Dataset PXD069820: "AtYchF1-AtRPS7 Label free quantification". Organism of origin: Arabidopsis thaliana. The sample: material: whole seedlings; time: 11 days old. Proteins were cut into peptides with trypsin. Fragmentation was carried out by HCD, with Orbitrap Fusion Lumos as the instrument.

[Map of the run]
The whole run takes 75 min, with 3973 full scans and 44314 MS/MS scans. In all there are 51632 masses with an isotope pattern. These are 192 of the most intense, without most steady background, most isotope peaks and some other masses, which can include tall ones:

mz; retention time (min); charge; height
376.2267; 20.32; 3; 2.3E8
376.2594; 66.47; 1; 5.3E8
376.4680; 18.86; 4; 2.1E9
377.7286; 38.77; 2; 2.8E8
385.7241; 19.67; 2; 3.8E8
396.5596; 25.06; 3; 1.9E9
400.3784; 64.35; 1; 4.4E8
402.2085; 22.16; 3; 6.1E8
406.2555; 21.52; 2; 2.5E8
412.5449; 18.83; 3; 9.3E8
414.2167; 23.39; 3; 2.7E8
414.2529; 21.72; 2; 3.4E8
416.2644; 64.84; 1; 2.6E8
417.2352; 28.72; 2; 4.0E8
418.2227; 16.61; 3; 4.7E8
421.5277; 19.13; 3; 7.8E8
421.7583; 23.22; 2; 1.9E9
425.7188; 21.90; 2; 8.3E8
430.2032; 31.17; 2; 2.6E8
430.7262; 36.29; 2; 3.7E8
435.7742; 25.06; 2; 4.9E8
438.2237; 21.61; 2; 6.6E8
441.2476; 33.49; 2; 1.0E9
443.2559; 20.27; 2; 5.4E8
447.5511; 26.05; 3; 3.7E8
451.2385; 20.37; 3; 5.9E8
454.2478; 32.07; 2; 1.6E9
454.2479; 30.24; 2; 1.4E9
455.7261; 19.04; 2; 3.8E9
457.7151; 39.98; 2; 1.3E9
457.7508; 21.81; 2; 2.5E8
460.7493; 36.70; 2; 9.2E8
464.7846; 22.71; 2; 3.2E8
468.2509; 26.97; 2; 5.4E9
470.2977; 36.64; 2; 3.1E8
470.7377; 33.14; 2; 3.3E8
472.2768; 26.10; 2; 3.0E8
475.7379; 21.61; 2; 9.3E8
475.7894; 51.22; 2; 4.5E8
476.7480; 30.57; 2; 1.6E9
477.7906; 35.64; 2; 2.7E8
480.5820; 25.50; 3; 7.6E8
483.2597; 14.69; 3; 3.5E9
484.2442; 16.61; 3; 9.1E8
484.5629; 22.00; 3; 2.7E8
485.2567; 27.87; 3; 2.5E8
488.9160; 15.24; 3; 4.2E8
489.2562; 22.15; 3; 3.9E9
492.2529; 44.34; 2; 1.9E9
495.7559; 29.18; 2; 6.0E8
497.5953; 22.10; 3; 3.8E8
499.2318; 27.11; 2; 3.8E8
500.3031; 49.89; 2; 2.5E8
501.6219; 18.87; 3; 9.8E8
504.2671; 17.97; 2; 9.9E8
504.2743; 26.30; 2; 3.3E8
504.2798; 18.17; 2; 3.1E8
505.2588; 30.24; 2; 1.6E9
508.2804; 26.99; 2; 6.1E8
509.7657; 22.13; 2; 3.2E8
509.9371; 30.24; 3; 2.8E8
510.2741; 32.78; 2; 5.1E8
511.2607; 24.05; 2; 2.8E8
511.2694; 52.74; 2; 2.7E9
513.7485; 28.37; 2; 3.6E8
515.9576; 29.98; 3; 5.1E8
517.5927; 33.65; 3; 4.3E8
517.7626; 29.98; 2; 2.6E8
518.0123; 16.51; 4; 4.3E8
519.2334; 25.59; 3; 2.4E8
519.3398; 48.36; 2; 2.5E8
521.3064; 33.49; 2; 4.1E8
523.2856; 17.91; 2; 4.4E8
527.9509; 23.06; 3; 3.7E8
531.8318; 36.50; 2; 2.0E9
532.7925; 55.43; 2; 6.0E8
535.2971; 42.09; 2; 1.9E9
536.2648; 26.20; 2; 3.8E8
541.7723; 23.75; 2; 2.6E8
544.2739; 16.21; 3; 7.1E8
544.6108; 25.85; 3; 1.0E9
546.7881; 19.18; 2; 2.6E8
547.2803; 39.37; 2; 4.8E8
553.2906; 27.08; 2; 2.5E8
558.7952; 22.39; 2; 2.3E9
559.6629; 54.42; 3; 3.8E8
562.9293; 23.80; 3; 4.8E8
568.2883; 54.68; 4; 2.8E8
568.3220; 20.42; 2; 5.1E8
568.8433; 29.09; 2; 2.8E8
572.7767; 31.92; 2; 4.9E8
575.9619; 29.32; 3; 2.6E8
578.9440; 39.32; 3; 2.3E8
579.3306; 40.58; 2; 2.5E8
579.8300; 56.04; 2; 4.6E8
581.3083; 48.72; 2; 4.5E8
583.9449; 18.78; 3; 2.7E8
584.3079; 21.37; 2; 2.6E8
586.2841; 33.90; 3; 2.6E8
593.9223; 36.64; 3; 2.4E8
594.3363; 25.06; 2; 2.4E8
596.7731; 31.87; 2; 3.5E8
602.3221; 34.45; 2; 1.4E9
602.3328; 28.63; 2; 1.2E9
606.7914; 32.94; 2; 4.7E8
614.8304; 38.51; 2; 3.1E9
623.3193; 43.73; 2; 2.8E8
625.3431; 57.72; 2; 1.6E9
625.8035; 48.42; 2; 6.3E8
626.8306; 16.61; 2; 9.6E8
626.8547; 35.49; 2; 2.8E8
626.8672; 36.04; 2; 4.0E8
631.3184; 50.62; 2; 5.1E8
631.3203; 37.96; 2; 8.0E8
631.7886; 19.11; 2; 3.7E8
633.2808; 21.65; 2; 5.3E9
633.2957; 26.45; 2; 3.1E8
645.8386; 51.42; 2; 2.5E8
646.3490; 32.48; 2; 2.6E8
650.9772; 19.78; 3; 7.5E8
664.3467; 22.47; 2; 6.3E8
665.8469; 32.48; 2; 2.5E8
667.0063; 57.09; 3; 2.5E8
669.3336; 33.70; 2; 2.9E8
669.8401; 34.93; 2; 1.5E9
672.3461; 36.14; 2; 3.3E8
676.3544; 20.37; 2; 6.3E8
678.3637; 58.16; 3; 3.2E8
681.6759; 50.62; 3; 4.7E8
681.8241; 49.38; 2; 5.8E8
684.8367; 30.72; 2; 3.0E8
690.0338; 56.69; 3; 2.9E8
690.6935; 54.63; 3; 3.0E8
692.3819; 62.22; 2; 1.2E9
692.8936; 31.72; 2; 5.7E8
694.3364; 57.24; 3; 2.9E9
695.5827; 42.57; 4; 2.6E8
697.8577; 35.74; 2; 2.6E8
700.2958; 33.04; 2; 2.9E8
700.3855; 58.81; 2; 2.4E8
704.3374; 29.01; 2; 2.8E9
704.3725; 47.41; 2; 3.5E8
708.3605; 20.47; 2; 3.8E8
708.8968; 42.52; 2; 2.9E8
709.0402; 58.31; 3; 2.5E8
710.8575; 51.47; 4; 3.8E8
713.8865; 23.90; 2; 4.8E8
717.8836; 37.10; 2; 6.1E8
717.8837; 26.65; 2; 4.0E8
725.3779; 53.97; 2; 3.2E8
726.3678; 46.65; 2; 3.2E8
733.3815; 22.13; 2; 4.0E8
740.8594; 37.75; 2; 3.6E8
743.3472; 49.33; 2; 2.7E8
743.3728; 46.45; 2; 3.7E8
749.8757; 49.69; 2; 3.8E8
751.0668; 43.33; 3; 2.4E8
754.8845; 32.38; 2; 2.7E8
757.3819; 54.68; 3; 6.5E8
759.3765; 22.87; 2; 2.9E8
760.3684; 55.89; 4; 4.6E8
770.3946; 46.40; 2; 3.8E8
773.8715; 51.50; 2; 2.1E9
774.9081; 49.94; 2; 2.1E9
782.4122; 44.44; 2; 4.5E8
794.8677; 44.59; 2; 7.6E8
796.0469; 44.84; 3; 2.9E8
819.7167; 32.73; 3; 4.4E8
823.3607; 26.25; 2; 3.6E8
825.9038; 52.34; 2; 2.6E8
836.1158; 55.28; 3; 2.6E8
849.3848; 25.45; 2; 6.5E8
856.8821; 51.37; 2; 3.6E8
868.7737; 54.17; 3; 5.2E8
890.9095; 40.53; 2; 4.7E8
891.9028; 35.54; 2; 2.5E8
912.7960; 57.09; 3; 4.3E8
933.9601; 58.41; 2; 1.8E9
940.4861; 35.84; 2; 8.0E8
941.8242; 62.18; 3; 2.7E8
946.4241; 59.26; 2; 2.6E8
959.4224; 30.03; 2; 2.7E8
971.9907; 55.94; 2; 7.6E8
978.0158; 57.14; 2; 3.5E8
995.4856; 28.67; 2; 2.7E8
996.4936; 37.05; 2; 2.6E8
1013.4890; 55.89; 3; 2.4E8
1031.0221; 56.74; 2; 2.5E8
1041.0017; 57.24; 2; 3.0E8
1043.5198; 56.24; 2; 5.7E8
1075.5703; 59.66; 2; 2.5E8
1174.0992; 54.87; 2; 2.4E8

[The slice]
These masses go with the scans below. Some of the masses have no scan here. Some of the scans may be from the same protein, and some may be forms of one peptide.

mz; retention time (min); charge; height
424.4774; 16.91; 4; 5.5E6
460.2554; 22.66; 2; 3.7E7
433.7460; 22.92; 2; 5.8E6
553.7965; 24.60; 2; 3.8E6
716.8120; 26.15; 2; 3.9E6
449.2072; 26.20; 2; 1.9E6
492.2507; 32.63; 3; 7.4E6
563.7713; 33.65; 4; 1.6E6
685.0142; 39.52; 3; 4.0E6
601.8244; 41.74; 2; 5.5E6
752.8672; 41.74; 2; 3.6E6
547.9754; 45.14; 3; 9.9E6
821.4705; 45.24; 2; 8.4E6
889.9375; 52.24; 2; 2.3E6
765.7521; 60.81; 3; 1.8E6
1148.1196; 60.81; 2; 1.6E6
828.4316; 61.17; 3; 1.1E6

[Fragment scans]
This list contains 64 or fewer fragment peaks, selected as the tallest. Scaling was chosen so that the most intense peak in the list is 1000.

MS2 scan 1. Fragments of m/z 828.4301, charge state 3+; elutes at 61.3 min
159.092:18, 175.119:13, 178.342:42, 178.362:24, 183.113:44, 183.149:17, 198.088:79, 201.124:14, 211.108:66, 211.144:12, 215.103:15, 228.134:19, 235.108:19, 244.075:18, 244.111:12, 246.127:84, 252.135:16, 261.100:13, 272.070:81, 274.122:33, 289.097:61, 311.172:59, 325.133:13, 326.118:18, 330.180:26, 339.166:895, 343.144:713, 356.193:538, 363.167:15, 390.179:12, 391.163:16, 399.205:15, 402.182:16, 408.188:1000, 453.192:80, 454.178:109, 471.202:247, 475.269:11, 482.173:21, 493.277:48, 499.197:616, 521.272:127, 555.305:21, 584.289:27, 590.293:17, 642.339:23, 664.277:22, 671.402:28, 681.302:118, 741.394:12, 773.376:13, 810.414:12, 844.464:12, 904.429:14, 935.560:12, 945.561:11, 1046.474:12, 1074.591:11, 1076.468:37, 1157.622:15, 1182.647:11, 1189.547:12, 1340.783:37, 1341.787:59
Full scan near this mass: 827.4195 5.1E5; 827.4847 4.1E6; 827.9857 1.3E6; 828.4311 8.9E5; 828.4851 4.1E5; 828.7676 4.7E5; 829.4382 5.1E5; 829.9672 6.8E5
Peptide call: LKEALPALTDELIGDMMSPPWR [90%]
Protein: Cyanate hydratase (CYN, O22683)
Interpreted peaks:
  159.092 immonium W
  175.119 y1
  555.305 y4
  642.339 y5
  773.376 y6
  904.429 y7
  1076.468 y9
  1189.547 y10

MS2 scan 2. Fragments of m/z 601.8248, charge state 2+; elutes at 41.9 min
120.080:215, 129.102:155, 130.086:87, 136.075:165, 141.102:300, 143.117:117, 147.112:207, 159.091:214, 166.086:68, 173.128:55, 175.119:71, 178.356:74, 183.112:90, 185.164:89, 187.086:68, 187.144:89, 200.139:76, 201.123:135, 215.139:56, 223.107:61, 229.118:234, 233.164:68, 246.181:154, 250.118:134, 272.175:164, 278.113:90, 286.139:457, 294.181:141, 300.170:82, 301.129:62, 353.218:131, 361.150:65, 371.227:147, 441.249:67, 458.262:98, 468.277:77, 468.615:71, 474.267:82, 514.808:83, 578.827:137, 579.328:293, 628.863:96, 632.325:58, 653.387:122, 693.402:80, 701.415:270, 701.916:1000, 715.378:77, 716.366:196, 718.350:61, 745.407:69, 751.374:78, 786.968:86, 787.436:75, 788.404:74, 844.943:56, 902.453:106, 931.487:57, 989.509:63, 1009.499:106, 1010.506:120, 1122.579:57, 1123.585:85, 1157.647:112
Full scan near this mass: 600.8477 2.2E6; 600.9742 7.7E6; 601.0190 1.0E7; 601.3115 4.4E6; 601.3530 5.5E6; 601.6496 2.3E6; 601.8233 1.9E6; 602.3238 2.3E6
Peptide call: LSAWIEEINK [90%]
Protein: Glutathione S-transferase L3 (GSTL3, Q9LZ06)
Interpreted peaks:
  129.102 y1-H2O
  130.086 y1-NH3
  147.112 y1
  159.091 immonium W
  173.128 a2
  183.112 b2-H2O
  201.123 b2
  632.325 y5
  745.407 y6
  931.487 y7

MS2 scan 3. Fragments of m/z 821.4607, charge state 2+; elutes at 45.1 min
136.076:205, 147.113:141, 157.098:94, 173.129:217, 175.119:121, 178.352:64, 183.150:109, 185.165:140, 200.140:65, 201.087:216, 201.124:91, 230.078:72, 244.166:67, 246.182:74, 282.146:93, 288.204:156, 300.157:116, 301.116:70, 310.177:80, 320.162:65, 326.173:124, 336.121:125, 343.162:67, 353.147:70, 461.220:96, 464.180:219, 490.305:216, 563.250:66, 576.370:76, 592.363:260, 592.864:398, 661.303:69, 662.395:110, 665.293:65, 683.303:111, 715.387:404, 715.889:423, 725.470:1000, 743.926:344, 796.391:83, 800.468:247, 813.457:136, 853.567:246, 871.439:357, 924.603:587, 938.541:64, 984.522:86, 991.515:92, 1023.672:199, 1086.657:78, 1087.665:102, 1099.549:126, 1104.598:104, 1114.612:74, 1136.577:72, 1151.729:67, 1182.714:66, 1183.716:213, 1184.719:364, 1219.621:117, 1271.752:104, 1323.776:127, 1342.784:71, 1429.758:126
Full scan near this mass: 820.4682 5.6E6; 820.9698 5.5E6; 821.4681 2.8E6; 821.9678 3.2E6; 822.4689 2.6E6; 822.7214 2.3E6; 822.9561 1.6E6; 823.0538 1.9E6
Peptide call: LVPLDLGNRPAWYK [90%]
Protein: Glutathione S-transferase L3 (GSTL3, Q9LZ06)
Interpreted peaks:
  136.076 immonium Y
  147.113 y1
  185.165 a2
  310.177 y2
  715.387 y12++
  715.889 y12++ 13C
  991.515 y8
  1104.598 y9
  1219.621 y10
  1429.758 y12

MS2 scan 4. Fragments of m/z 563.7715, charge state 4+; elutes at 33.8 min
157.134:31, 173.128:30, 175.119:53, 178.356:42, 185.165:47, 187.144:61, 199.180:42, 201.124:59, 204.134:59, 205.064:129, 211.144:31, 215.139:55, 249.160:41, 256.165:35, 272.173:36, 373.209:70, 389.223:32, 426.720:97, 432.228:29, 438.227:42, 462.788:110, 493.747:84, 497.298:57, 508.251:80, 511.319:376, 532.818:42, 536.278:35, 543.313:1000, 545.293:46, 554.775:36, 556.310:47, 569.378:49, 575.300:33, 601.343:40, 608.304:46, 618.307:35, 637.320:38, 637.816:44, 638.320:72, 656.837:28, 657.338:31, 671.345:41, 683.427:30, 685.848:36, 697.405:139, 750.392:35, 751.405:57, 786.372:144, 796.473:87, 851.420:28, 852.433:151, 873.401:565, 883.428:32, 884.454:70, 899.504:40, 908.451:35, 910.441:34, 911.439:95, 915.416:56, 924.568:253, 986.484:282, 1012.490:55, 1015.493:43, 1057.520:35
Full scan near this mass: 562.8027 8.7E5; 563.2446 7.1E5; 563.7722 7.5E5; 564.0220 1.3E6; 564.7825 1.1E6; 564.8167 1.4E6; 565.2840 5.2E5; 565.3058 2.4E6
Peptide call: YLDNTFEGPSLYPEDHAKR [90%]
Protein: Glutathione S-transferase L3 (GSTL3, Q9LZ06)
Interpreted peaks:
  175.119 y1
  249.160 a2
  426.720 y7++
  438.227 y11+++
  508.251 y8++
  608.304 y10++
  656.837 y11++
  657.338 y11++ 13C
  852.433 y7
  1015.493 y8

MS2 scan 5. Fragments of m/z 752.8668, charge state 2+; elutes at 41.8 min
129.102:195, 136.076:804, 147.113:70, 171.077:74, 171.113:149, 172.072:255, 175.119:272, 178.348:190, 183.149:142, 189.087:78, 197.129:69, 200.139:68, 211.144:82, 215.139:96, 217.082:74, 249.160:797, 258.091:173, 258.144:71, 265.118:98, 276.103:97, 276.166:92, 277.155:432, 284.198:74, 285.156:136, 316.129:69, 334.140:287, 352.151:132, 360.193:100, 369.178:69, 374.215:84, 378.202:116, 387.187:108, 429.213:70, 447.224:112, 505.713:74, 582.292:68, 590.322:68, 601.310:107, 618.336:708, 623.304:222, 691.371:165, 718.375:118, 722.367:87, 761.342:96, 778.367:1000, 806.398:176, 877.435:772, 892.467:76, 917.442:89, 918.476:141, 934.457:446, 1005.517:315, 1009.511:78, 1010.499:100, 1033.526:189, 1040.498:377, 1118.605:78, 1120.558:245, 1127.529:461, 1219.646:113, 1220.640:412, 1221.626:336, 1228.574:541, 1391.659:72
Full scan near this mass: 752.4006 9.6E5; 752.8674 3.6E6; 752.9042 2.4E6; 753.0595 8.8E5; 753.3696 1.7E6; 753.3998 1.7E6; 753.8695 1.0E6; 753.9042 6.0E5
Peptide call: LYTSYVC(cam)PFAQR [99%]
Protein: Glutathione S-transferase L3 (GSTL3, Q9LZ06)
Interpreted peaks:
  136.076 immonium Y
  171.077 internal TS-H2O
  175.119 y1
  189.087 internal TS
  249.160 a2
  258.091 internal C(cam)P
  265.118 internal YT
  277.155 b2
  334.140 internal YTS-H2O
  352.151 internal YTS
  360.193 b3-H2O
  374.215 y3
  378.202 b3
  447.224 b4-H2O
  601.310 y5-NH3
  618.336 y5
  761.342 y6-NH3
  778.367 y6
  877.435 y7
  1040.498 y8
  1127.529 y9
  1228.574 y10

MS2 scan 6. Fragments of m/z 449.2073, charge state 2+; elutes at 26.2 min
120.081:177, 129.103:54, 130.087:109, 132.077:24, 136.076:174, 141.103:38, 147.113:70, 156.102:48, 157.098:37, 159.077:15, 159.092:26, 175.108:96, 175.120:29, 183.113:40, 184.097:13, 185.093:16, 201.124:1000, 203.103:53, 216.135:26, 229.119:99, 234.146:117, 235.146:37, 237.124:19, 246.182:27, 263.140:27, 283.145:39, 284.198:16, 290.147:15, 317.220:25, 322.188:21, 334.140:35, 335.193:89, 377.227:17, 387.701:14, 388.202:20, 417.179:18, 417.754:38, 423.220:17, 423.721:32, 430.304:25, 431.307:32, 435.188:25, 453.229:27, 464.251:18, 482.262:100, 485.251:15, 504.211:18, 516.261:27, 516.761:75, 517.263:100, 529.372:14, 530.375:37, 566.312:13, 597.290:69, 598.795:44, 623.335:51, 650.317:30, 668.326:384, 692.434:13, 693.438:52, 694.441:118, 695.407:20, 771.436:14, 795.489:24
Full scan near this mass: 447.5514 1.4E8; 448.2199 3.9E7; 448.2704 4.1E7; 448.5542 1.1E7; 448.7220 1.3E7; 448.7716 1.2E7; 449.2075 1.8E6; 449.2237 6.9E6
Peptide call: NC(cam)GLMFR [90%]
Protein: Fumarylacetoacetase (FAH, Q8RW90)
Interpreted peaks:
  120.081 immonium F
  175.120 y1
  322.188 y2
  453.229 y3
  566.312 y4
  623.335 y5
Probably co-isolated: TTYVLAVK, 2+, precursor 447.77. Ions: y1 147.113, b2 203.103, y2 246.182, y3 317.220, y4 430.304, y5 529.372, y6 692.434

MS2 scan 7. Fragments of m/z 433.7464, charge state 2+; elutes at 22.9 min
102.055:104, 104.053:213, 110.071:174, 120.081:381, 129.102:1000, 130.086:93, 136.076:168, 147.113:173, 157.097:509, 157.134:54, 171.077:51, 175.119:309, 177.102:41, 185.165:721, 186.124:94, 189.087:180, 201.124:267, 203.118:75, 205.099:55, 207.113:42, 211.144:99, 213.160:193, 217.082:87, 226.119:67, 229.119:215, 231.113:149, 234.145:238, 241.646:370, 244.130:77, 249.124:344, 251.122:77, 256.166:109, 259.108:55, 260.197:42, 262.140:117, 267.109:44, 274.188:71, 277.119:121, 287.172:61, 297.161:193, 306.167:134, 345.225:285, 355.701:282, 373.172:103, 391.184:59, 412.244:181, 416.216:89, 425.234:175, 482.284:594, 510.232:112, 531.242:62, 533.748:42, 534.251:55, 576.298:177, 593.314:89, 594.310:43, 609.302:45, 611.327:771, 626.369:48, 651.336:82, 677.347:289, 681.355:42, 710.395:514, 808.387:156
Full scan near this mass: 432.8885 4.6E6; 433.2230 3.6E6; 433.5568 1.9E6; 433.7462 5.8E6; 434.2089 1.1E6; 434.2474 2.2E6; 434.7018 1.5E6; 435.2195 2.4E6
Peptide call: GVVEHIGR [99%]
Protein: hypothetical protein (AT9943_LOCUS6496, A0A7G2EA42)
Interpreted peaks:
  102.055 immonium E
  110.071 immonium H
  129.102 a2
  157.097 b2
  175.119 y1
  201.124 internal VE-CO
  229.119 internal VE
  241.646 y4++
  256.166 b3
  267.109 internal EH
  297.161 y5-H2O++
  306.167 y5++
  345.225 y3
  355.701 y6++
  425.234 precursor-NH3++
  482.284 y4
  593.314 y5-H2O
  611.327 y5
  710.395 y6
Probably co-isolated: LVEFMTGKEDK, 3+, precursor 432.89. Ions: y1 147.113, b2 213.160, y2 262.140, y3 391.184, y5 576.298, y6 677.347, y7 808.387

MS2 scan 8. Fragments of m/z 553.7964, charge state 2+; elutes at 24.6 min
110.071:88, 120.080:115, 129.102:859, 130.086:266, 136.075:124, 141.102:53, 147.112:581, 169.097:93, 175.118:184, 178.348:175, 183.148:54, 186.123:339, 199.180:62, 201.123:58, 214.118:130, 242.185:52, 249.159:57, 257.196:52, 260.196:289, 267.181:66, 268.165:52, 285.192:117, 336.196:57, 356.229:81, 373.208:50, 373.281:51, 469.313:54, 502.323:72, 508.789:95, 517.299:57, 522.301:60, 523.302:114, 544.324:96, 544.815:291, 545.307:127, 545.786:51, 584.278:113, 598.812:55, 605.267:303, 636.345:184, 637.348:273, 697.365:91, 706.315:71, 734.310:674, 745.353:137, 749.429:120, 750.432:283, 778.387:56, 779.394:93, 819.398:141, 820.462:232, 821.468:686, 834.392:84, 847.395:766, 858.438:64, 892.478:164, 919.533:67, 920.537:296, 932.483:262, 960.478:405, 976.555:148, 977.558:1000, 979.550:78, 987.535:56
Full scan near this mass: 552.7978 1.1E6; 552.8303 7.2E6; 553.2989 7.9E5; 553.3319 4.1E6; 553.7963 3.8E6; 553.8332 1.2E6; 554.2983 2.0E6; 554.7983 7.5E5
Peptide call: REFGDELLK [95%]
Protein: Glutathione S-transferase L3 (GSTL3, Q9LZ06)
Interpreted peaks:
  120.080 immonium F
  129.102 y1-H2O
  130.086 y1-NH3
  147.112 y1
  242.185 y2-H2O
  260.196 y2
  373.281 y3
  502.323 y4
  605.267 b5
  706.315 a6
  734.310 b6
  819.398 a7
  847.395 b7
  932.483 a8
  960.478 b8
Probably co-isolated: KGVAINFVTR, 2+, precursor 552.83. Ions: y1 175.118, b2 186.123, b3 285.192, b4 356.229, b5 469.313, y4 522.301, y5 636.345, y6 749.429, y7 820.462, y8 919.533, y9 976.555

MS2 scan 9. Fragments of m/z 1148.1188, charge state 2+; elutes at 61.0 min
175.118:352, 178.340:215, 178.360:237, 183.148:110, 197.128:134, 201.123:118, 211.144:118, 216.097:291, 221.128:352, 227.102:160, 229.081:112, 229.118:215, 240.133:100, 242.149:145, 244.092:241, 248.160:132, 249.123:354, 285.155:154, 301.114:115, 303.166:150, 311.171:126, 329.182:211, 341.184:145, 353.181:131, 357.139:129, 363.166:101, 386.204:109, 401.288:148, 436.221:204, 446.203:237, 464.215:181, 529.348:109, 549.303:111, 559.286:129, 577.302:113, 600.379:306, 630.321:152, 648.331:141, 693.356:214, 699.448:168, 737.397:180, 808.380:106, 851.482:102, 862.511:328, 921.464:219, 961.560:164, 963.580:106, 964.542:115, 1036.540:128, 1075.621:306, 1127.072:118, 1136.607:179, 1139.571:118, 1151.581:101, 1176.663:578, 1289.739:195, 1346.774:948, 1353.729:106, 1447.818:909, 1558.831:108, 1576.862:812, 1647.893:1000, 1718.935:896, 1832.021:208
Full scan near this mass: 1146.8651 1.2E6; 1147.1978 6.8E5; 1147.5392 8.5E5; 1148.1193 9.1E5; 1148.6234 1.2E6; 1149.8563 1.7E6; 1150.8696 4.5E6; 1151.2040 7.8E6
Peptide call: TFSQLAAETGLTNVYVAQLLR [99%]
Protein: Cyanate hydratase (CYN, O22683)
Interpreted peaks:
  175.118 y1
  216.097 internal SQ
  221.128 a2
  242.149 internal QL
  249.123 b2
  311.171 internal SQL-H2O
  329.182 internal SQL
  363.166 internal FSQ
  386.204 internal GLTN
  401.288 y3
  446.203 b4-H2O
  464.215 b4
  529.348 y4
  549.303 a5
  559.286 b5-H2O
  577.302 b5
  600.379 y5
  630.321 b6-H2O
  648.331 b6
  699.448 y6
  862.511 y7
  1075.621 y9
  1176.663 y10
  1289.739 y11
  1346.774 y12
  1447.818 y13
  1558.831 y14-H2O
  1576.862 y14
  1647.893 y15
  1718.935 y16
  1832.021 y17

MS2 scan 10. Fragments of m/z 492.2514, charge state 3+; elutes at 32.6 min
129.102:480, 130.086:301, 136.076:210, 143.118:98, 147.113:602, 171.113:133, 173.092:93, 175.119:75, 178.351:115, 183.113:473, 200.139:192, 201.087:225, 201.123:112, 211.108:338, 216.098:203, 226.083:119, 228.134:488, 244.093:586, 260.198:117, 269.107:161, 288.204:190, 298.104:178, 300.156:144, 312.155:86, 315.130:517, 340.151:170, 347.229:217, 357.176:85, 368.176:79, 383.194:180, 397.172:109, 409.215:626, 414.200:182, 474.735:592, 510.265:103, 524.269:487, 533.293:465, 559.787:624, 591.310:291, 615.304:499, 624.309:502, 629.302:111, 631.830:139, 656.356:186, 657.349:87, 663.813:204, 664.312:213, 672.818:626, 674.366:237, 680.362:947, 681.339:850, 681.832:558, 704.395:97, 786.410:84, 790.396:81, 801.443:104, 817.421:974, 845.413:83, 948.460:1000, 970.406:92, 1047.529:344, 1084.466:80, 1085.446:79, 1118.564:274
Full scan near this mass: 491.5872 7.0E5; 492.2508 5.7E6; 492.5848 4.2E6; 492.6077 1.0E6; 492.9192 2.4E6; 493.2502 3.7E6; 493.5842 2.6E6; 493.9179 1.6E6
Peptide call: LNEAVMHFGESIK [99%]
Protein: Cyanate hydratase (CYN, O22683)
Interpreted peaks:
  129.102 y1-H2O
  130.086 y1-NH3
  143.118 internal AV-CO
  147.113 y1
  171.113 internal AV
  173.092 internal EA-CO
  183.113 internal SI-H2O
  200.139 a2
  201.087 internal EA
  201.123 internal SI
  211.108 b2-NH3
  216.098 internal NE-CO
  226.083 internal NE-H2O
  228.134 b2
  244.093 internal NE
  260.198 y2
  269.107 internal MH
  300.156 internal EAV
  315.130 internal NEA
  340.151 b3-NH3
  347.229 y3
  357.176 b3
  368.176 internal VMH
  409.215 y7++
  414.200 internal NEAV
  474.735 y8++
  524.269 y9++
  533.293 y5
  559.787 y10++
  615.304 y11-H2O++
  624.309 y11++
  672.818 y12-NH3++
  680.362 y6
  817.421 y7
  948.460 y8
  1047.529 y9
  1118.564 y10

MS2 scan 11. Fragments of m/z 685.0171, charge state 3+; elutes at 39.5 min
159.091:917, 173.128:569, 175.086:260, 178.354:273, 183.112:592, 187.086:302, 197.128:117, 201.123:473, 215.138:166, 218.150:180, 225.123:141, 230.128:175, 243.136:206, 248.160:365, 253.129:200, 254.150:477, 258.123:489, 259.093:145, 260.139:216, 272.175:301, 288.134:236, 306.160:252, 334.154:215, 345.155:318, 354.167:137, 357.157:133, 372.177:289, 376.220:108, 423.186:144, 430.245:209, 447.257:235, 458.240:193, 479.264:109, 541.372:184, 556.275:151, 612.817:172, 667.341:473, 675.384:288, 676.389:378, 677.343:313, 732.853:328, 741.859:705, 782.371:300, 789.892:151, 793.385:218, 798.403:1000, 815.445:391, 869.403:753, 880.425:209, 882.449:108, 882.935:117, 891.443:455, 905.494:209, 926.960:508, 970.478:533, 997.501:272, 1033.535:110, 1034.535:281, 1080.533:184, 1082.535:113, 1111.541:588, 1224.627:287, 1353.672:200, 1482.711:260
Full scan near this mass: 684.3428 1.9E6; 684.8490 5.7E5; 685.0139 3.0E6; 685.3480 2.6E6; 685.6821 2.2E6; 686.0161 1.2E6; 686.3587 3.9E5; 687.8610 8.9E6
Against scan 2, the neutral mass is about 850.39 Da heavier. Recurring here: scan 2's b2. Moved by the same mass: scan 2's y1 to 997.501 (y9 here), y5 to 1482.711 (y13 here).
Peptide call: LSAWIEEINKSDGYAQTK [90%]
Protein: Glutathione S-transferase L3 (GSTL3, Q9LZ06)
Interpreted peaks:
  159.091 immonium W
  173.128 a2
  183.112 b2-H2O
  201.123 b2
  215.138 internal IE-CO
  225.123 internal IE-H2O
  230.128 internal AW-CO
  243.136 internal IE
  248.160 y2
  254.150 b3-H2O
  258.123 internal AW
  259.093 internal EE
  345.155 internal SAW
  354.167 internal IEE-H2O
  372.177 internal IEE
  376.220 y3
  430.245 a4
  447.257 y4
  458.240 b4
  556.275 y10++
  612.817 y11++
  667.341 y6
  677.343 y12++
  732.853 y13-H2O++
  741.859 y13++
  782.371 y7
  789.892 y14-NH3++
  798.403 y14++
  869.403 y8
  882.935 y15-NH3++
  891.443 y15++
  926.960 y16++
  970.478 y17++
  997.501 y9
  1111.541 y10
  1224.627 y11
  1353.672 y12
  1482.711 y13

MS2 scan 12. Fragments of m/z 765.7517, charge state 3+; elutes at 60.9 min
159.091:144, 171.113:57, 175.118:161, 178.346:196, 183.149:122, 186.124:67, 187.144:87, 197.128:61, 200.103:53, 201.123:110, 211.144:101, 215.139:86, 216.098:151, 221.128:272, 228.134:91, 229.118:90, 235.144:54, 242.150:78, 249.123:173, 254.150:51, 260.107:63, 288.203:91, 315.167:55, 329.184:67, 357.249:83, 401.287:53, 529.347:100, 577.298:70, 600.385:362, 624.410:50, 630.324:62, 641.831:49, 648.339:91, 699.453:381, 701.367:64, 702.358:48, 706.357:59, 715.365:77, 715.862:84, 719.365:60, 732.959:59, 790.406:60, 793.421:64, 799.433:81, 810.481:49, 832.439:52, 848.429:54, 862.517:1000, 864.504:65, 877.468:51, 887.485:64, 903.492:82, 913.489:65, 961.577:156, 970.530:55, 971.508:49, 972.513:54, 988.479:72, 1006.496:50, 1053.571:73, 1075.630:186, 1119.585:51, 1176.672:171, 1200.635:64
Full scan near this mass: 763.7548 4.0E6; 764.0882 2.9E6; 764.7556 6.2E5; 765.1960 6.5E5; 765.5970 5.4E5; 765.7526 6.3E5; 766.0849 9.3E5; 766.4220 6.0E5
Same neutral mass as scan 9, at another charge and at about the same time. The peaks in common include scan 9's y1, y3, y4, y5, y6, y7, y9 and y10.
Peptide call: TFSQLAAETGLTNVYVAQLLR [99%]
Protein: Cyanate hydratase (CYN, O22683)
Interpreted peaks:
  171.113 internal GL
  175.118 y1
  187.144 internal LT-CO
  197.128 internal LT-H2O
  200.103 internal AQ
  215.139 internal LT
  216.098 internal SQ
  221.128 a2
  242.150 internal QL
  249.123 b2
  288.203 y2
  315.167 internal TNV
  329.184 internal SQL
  401.287 y3
  529.347 y4
  577.298 b5
  600.385 y5
  630.324 b6-H2O
  648.339 b6
  699.453 y6
  701.367 b7-H2O
  702.358 b7-NH3
  719.365 b7
  848.429 b8
  862.517 y7
  961.577 y8
  988.479 b10-H2O
  1006.496 b10
  1075.630 y9
  1119.585 b11
  1176.672 y10

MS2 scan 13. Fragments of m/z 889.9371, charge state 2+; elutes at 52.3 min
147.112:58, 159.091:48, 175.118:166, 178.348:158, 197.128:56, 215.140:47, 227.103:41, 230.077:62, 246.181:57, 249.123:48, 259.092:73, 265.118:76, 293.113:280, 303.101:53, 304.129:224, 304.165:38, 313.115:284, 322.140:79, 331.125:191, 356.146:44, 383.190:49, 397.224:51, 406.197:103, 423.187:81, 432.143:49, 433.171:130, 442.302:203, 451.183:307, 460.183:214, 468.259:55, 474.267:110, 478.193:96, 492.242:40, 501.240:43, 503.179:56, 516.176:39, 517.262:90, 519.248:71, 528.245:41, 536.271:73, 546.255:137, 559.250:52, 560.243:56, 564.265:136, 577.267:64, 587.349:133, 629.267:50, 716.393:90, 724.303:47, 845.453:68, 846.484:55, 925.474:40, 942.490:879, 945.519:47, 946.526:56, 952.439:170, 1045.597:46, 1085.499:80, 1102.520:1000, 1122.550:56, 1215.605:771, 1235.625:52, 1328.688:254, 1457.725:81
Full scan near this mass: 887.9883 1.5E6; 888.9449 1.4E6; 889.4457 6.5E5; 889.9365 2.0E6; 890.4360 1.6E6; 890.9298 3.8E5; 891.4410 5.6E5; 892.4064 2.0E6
Peptide call: GTYEIIC(cam)PEEIGLER [99%]
Protein: 2-isopropylmalate synthase 1, chloroplastic (IPMS1, Q9LPR4)
Interpreted peaks:
  175.118 y1
  227.103 internal PE
  259.092 internal EE
  265.118 internal TY
  293.113 internal YE
  304.129 b3-H2O
  304.165 y2
  322.140 b3
  356.146 internal PEE
  406.197 internal YEI
  423.187 a4
  433.171 b4-H2O
  451.183 b4
  474.267 y4
  516.176 internal C(cam)PEE
  536.271 a5
  546.255 b5-H2O
  564.265 b5
  587.349 y5
  716.393 y6
  942.490 y8
  1085.499 y9-NH3
  1102.520 y9
  1215.605 y10
  1328.688 y11
  1457.725 y12

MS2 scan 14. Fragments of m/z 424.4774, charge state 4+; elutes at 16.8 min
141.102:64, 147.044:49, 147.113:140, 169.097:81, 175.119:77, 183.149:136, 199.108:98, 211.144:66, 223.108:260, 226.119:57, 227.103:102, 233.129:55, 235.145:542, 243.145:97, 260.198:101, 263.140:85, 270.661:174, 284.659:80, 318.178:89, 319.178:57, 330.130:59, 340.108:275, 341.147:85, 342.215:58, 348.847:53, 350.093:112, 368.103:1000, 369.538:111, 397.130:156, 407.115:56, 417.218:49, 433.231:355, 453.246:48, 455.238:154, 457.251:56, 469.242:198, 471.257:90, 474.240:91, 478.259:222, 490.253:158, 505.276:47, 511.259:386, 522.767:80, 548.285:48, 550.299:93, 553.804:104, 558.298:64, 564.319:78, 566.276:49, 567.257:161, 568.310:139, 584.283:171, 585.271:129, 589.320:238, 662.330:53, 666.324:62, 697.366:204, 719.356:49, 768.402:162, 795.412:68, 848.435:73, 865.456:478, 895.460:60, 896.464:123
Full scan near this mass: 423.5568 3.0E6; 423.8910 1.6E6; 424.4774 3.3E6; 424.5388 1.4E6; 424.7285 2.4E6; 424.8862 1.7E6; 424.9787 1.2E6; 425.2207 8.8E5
Peptide call: VYPENKVPALEHNGK [99%]
Protein: Glutathione S-transferase L3 (GSTL3, Q9LZ06)
Interpreted peaks:
  147.113 y1
  233.129 y6+++
  235.145 a2
  263.140 b2
  318.178 y3
  341.147 internal PEN
  342.215 internal NKV
  433.231 y8++
  455.238 y4
  469.242 internal PENK
  471.257 internal ENKV
  478.259 y13+++
  548.285 internal PALEH
  566.276 y5-H2O
  567.257 y5-NH3
  568.310 internal PENKV
  584.283 y5
  585.271 b5-H2O
  662.330 internal PALEHN
  697.366 y6
  768.402 y7
  848.435 y8-NH3
  865.456 y8

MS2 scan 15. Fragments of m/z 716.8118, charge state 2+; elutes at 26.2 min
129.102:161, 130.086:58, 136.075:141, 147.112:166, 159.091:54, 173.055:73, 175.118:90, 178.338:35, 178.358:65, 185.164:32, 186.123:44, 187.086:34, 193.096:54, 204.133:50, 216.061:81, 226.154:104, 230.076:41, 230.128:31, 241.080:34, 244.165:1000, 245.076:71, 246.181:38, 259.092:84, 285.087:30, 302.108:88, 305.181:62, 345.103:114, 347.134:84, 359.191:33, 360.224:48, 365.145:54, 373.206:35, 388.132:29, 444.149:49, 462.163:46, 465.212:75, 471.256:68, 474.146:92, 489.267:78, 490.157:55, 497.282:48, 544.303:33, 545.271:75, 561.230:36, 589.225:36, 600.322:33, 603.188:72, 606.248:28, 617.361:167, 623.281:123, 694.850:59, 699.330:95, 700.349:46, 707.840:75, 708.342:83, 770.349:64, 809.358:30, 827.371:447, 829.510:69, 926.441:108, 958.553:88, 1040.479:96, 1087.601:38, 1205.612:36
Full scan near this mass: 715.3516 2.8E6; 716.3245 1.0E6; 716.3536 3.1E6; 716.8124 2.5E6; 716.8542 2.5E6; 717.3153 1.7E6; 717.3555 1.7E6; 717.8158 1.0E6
Peptide call: GDGYNVGFGTC(cam)TGK [99%]
Protein: Fumarylacetoacetase (FAH, Q8RW90)
Interpreted peaks:
  129.102 y1-H2O
  130.086 y1-NH3
  136.075 immonium Y
  147.112 y1
  173.055 b2
  186.123 y2-H2O
  204.133 y2
  230.076 b3
  305.181 y3
  465.212 y4
  490.157 b5-NH3
  589.225 b6-NH3
  606.248 b6
  623.281 y6
  770.349 y7
  809.358 y8-H2O
  827.371 y8
  926.441 y9
  1040.479 y10

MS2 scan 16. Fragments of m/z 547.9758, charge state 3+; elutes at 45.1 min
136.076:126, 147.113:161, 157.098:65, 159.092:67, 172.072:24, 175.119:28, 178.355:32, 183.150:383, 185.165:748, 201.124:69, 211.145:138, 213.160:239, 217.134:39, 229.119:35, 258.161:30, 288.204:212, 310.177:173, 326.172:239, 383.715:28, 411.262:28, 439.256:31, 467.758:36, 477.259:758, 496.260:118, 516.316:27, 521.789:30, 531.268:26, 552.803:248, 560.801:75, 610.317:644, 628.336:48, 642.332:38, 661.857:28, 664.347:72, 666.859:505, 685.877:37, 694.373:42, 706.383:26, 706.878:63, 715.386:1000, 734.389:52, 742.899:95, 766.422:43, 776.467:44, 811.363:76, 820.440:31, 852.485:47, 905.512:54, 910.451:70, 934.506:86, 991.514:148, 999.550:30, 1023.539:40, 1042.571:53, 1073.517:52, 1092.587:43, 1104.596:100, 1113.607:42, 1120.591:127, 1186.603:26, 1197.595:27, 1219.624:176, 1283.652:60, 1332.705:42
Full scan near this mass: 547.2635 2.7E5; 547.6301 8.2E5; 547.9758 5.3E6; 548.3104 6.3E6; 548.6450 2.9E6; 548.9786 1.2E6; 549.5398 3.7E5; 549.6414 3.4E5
The same neutral mass as scan 3, in a different charge state and at about the same time. Recurring here: scan 3's y1, y2, y8, y9, y10 and y12++.
Peptide call: LVPLDLGNRPAWYK [99%]
Protein: Glutathione S-transferase L3 (GSTL3, Q9LZ06)
Interpreted peaks:
  136.076 immonium Y
  147.113 y1
  159.092 immonium W
  172.072 internal GN
  183.150 internal PL-CO
  185.165 a2
  201.124 internal LD-CO
  211.145 internal PL
  213.160 b2
  229.119 internal LD
  310.177 y2
  326.172 internal PLD
  439.256 internal PLDL
  477.259 y12+++
  496.260 y3
  552.803 y9++
  610.317 y10++
  664.347 y5
  666.859 y11++
  706.383 y12-H2O++
  706.878 y12-NH3++
  715.386 y12++
  991.514 y8
  1104.596 y9
  1219.624 y10
  1332.705 y11
Probably co-isolated: GVNGTVAHEFIIDLR, 3+, precursor 547.63. Ions: b2 157.098, y1 175.119, y2 288.204, y4 516.316, y6 776.467, y7 905.512, y8 1042.571, y9 1113.607

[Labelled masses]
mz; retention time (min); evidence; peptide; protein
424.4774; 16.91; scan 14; VYPENKVPALEHNGK; GSTL3
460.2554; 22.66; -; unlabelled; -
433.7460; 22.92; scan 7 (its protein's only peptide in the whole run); GVVEHIGR; hypothetical protein (A0A7G2EA42) (rests on one peptide)
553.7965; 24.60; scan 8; REFGDELLK; GSTL3
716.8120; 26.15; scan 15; GDGYNVGFGTC(cam)TGK; FAH
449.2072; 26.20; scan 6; NC(cam)GLMFR; FAH
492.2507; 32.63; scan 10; LNEAVMHFGESIK; CYN
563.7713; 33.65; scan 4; YLDNTFEGPSLYPEDHAKR; GSTL3
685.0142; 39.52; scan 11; LSAWIEEINKSDGYAQTK; GSTL3
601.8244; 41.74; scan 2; LSAWIEEINK; GSTL3
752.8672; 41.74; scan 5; LYTSYVC(cam)PFAQR; GSTL3
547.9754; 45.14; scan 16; LVPLDLGNRPAWYK; GSTL3
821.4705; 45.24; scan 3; LVPLDLGNRPAWYK; GSTL3
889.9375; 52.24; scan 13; GTYEIIC(cam)PEEIGLER; IPMS1
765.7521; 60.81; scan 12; TFSQLAAETGLTNVYVAQLLR; CYN
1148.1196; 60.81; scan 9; TFSQLAAETGLTNVYVAQLLR; CYN
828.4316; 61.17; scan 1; LKEALPALTDELIGDMMSPPWR; CYN

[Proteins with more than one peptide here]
- Scans 1, 9, 10 and 12: 3 peptides of Cyanate hydratase (CYN, O22683). These scans cover residues 23-43, 56-77 and 92-104 of its 168 residues.
- Scans 2, 3, 4, 5, 8, 11, 14 and 16: 7 peptides of Glutathione S-transferase L3 (GSTL3, Q9LZ06). These scans cover residues 31-42, 58-71, 74-88, 99-125 and 203-220 of its 235 residues.
- Scans 6 and 15: 2 peptides of Fumarylacetoacetase (FAH, Q8RW90). These scans cover residues 141-147 and 402-415 of its 421 residues.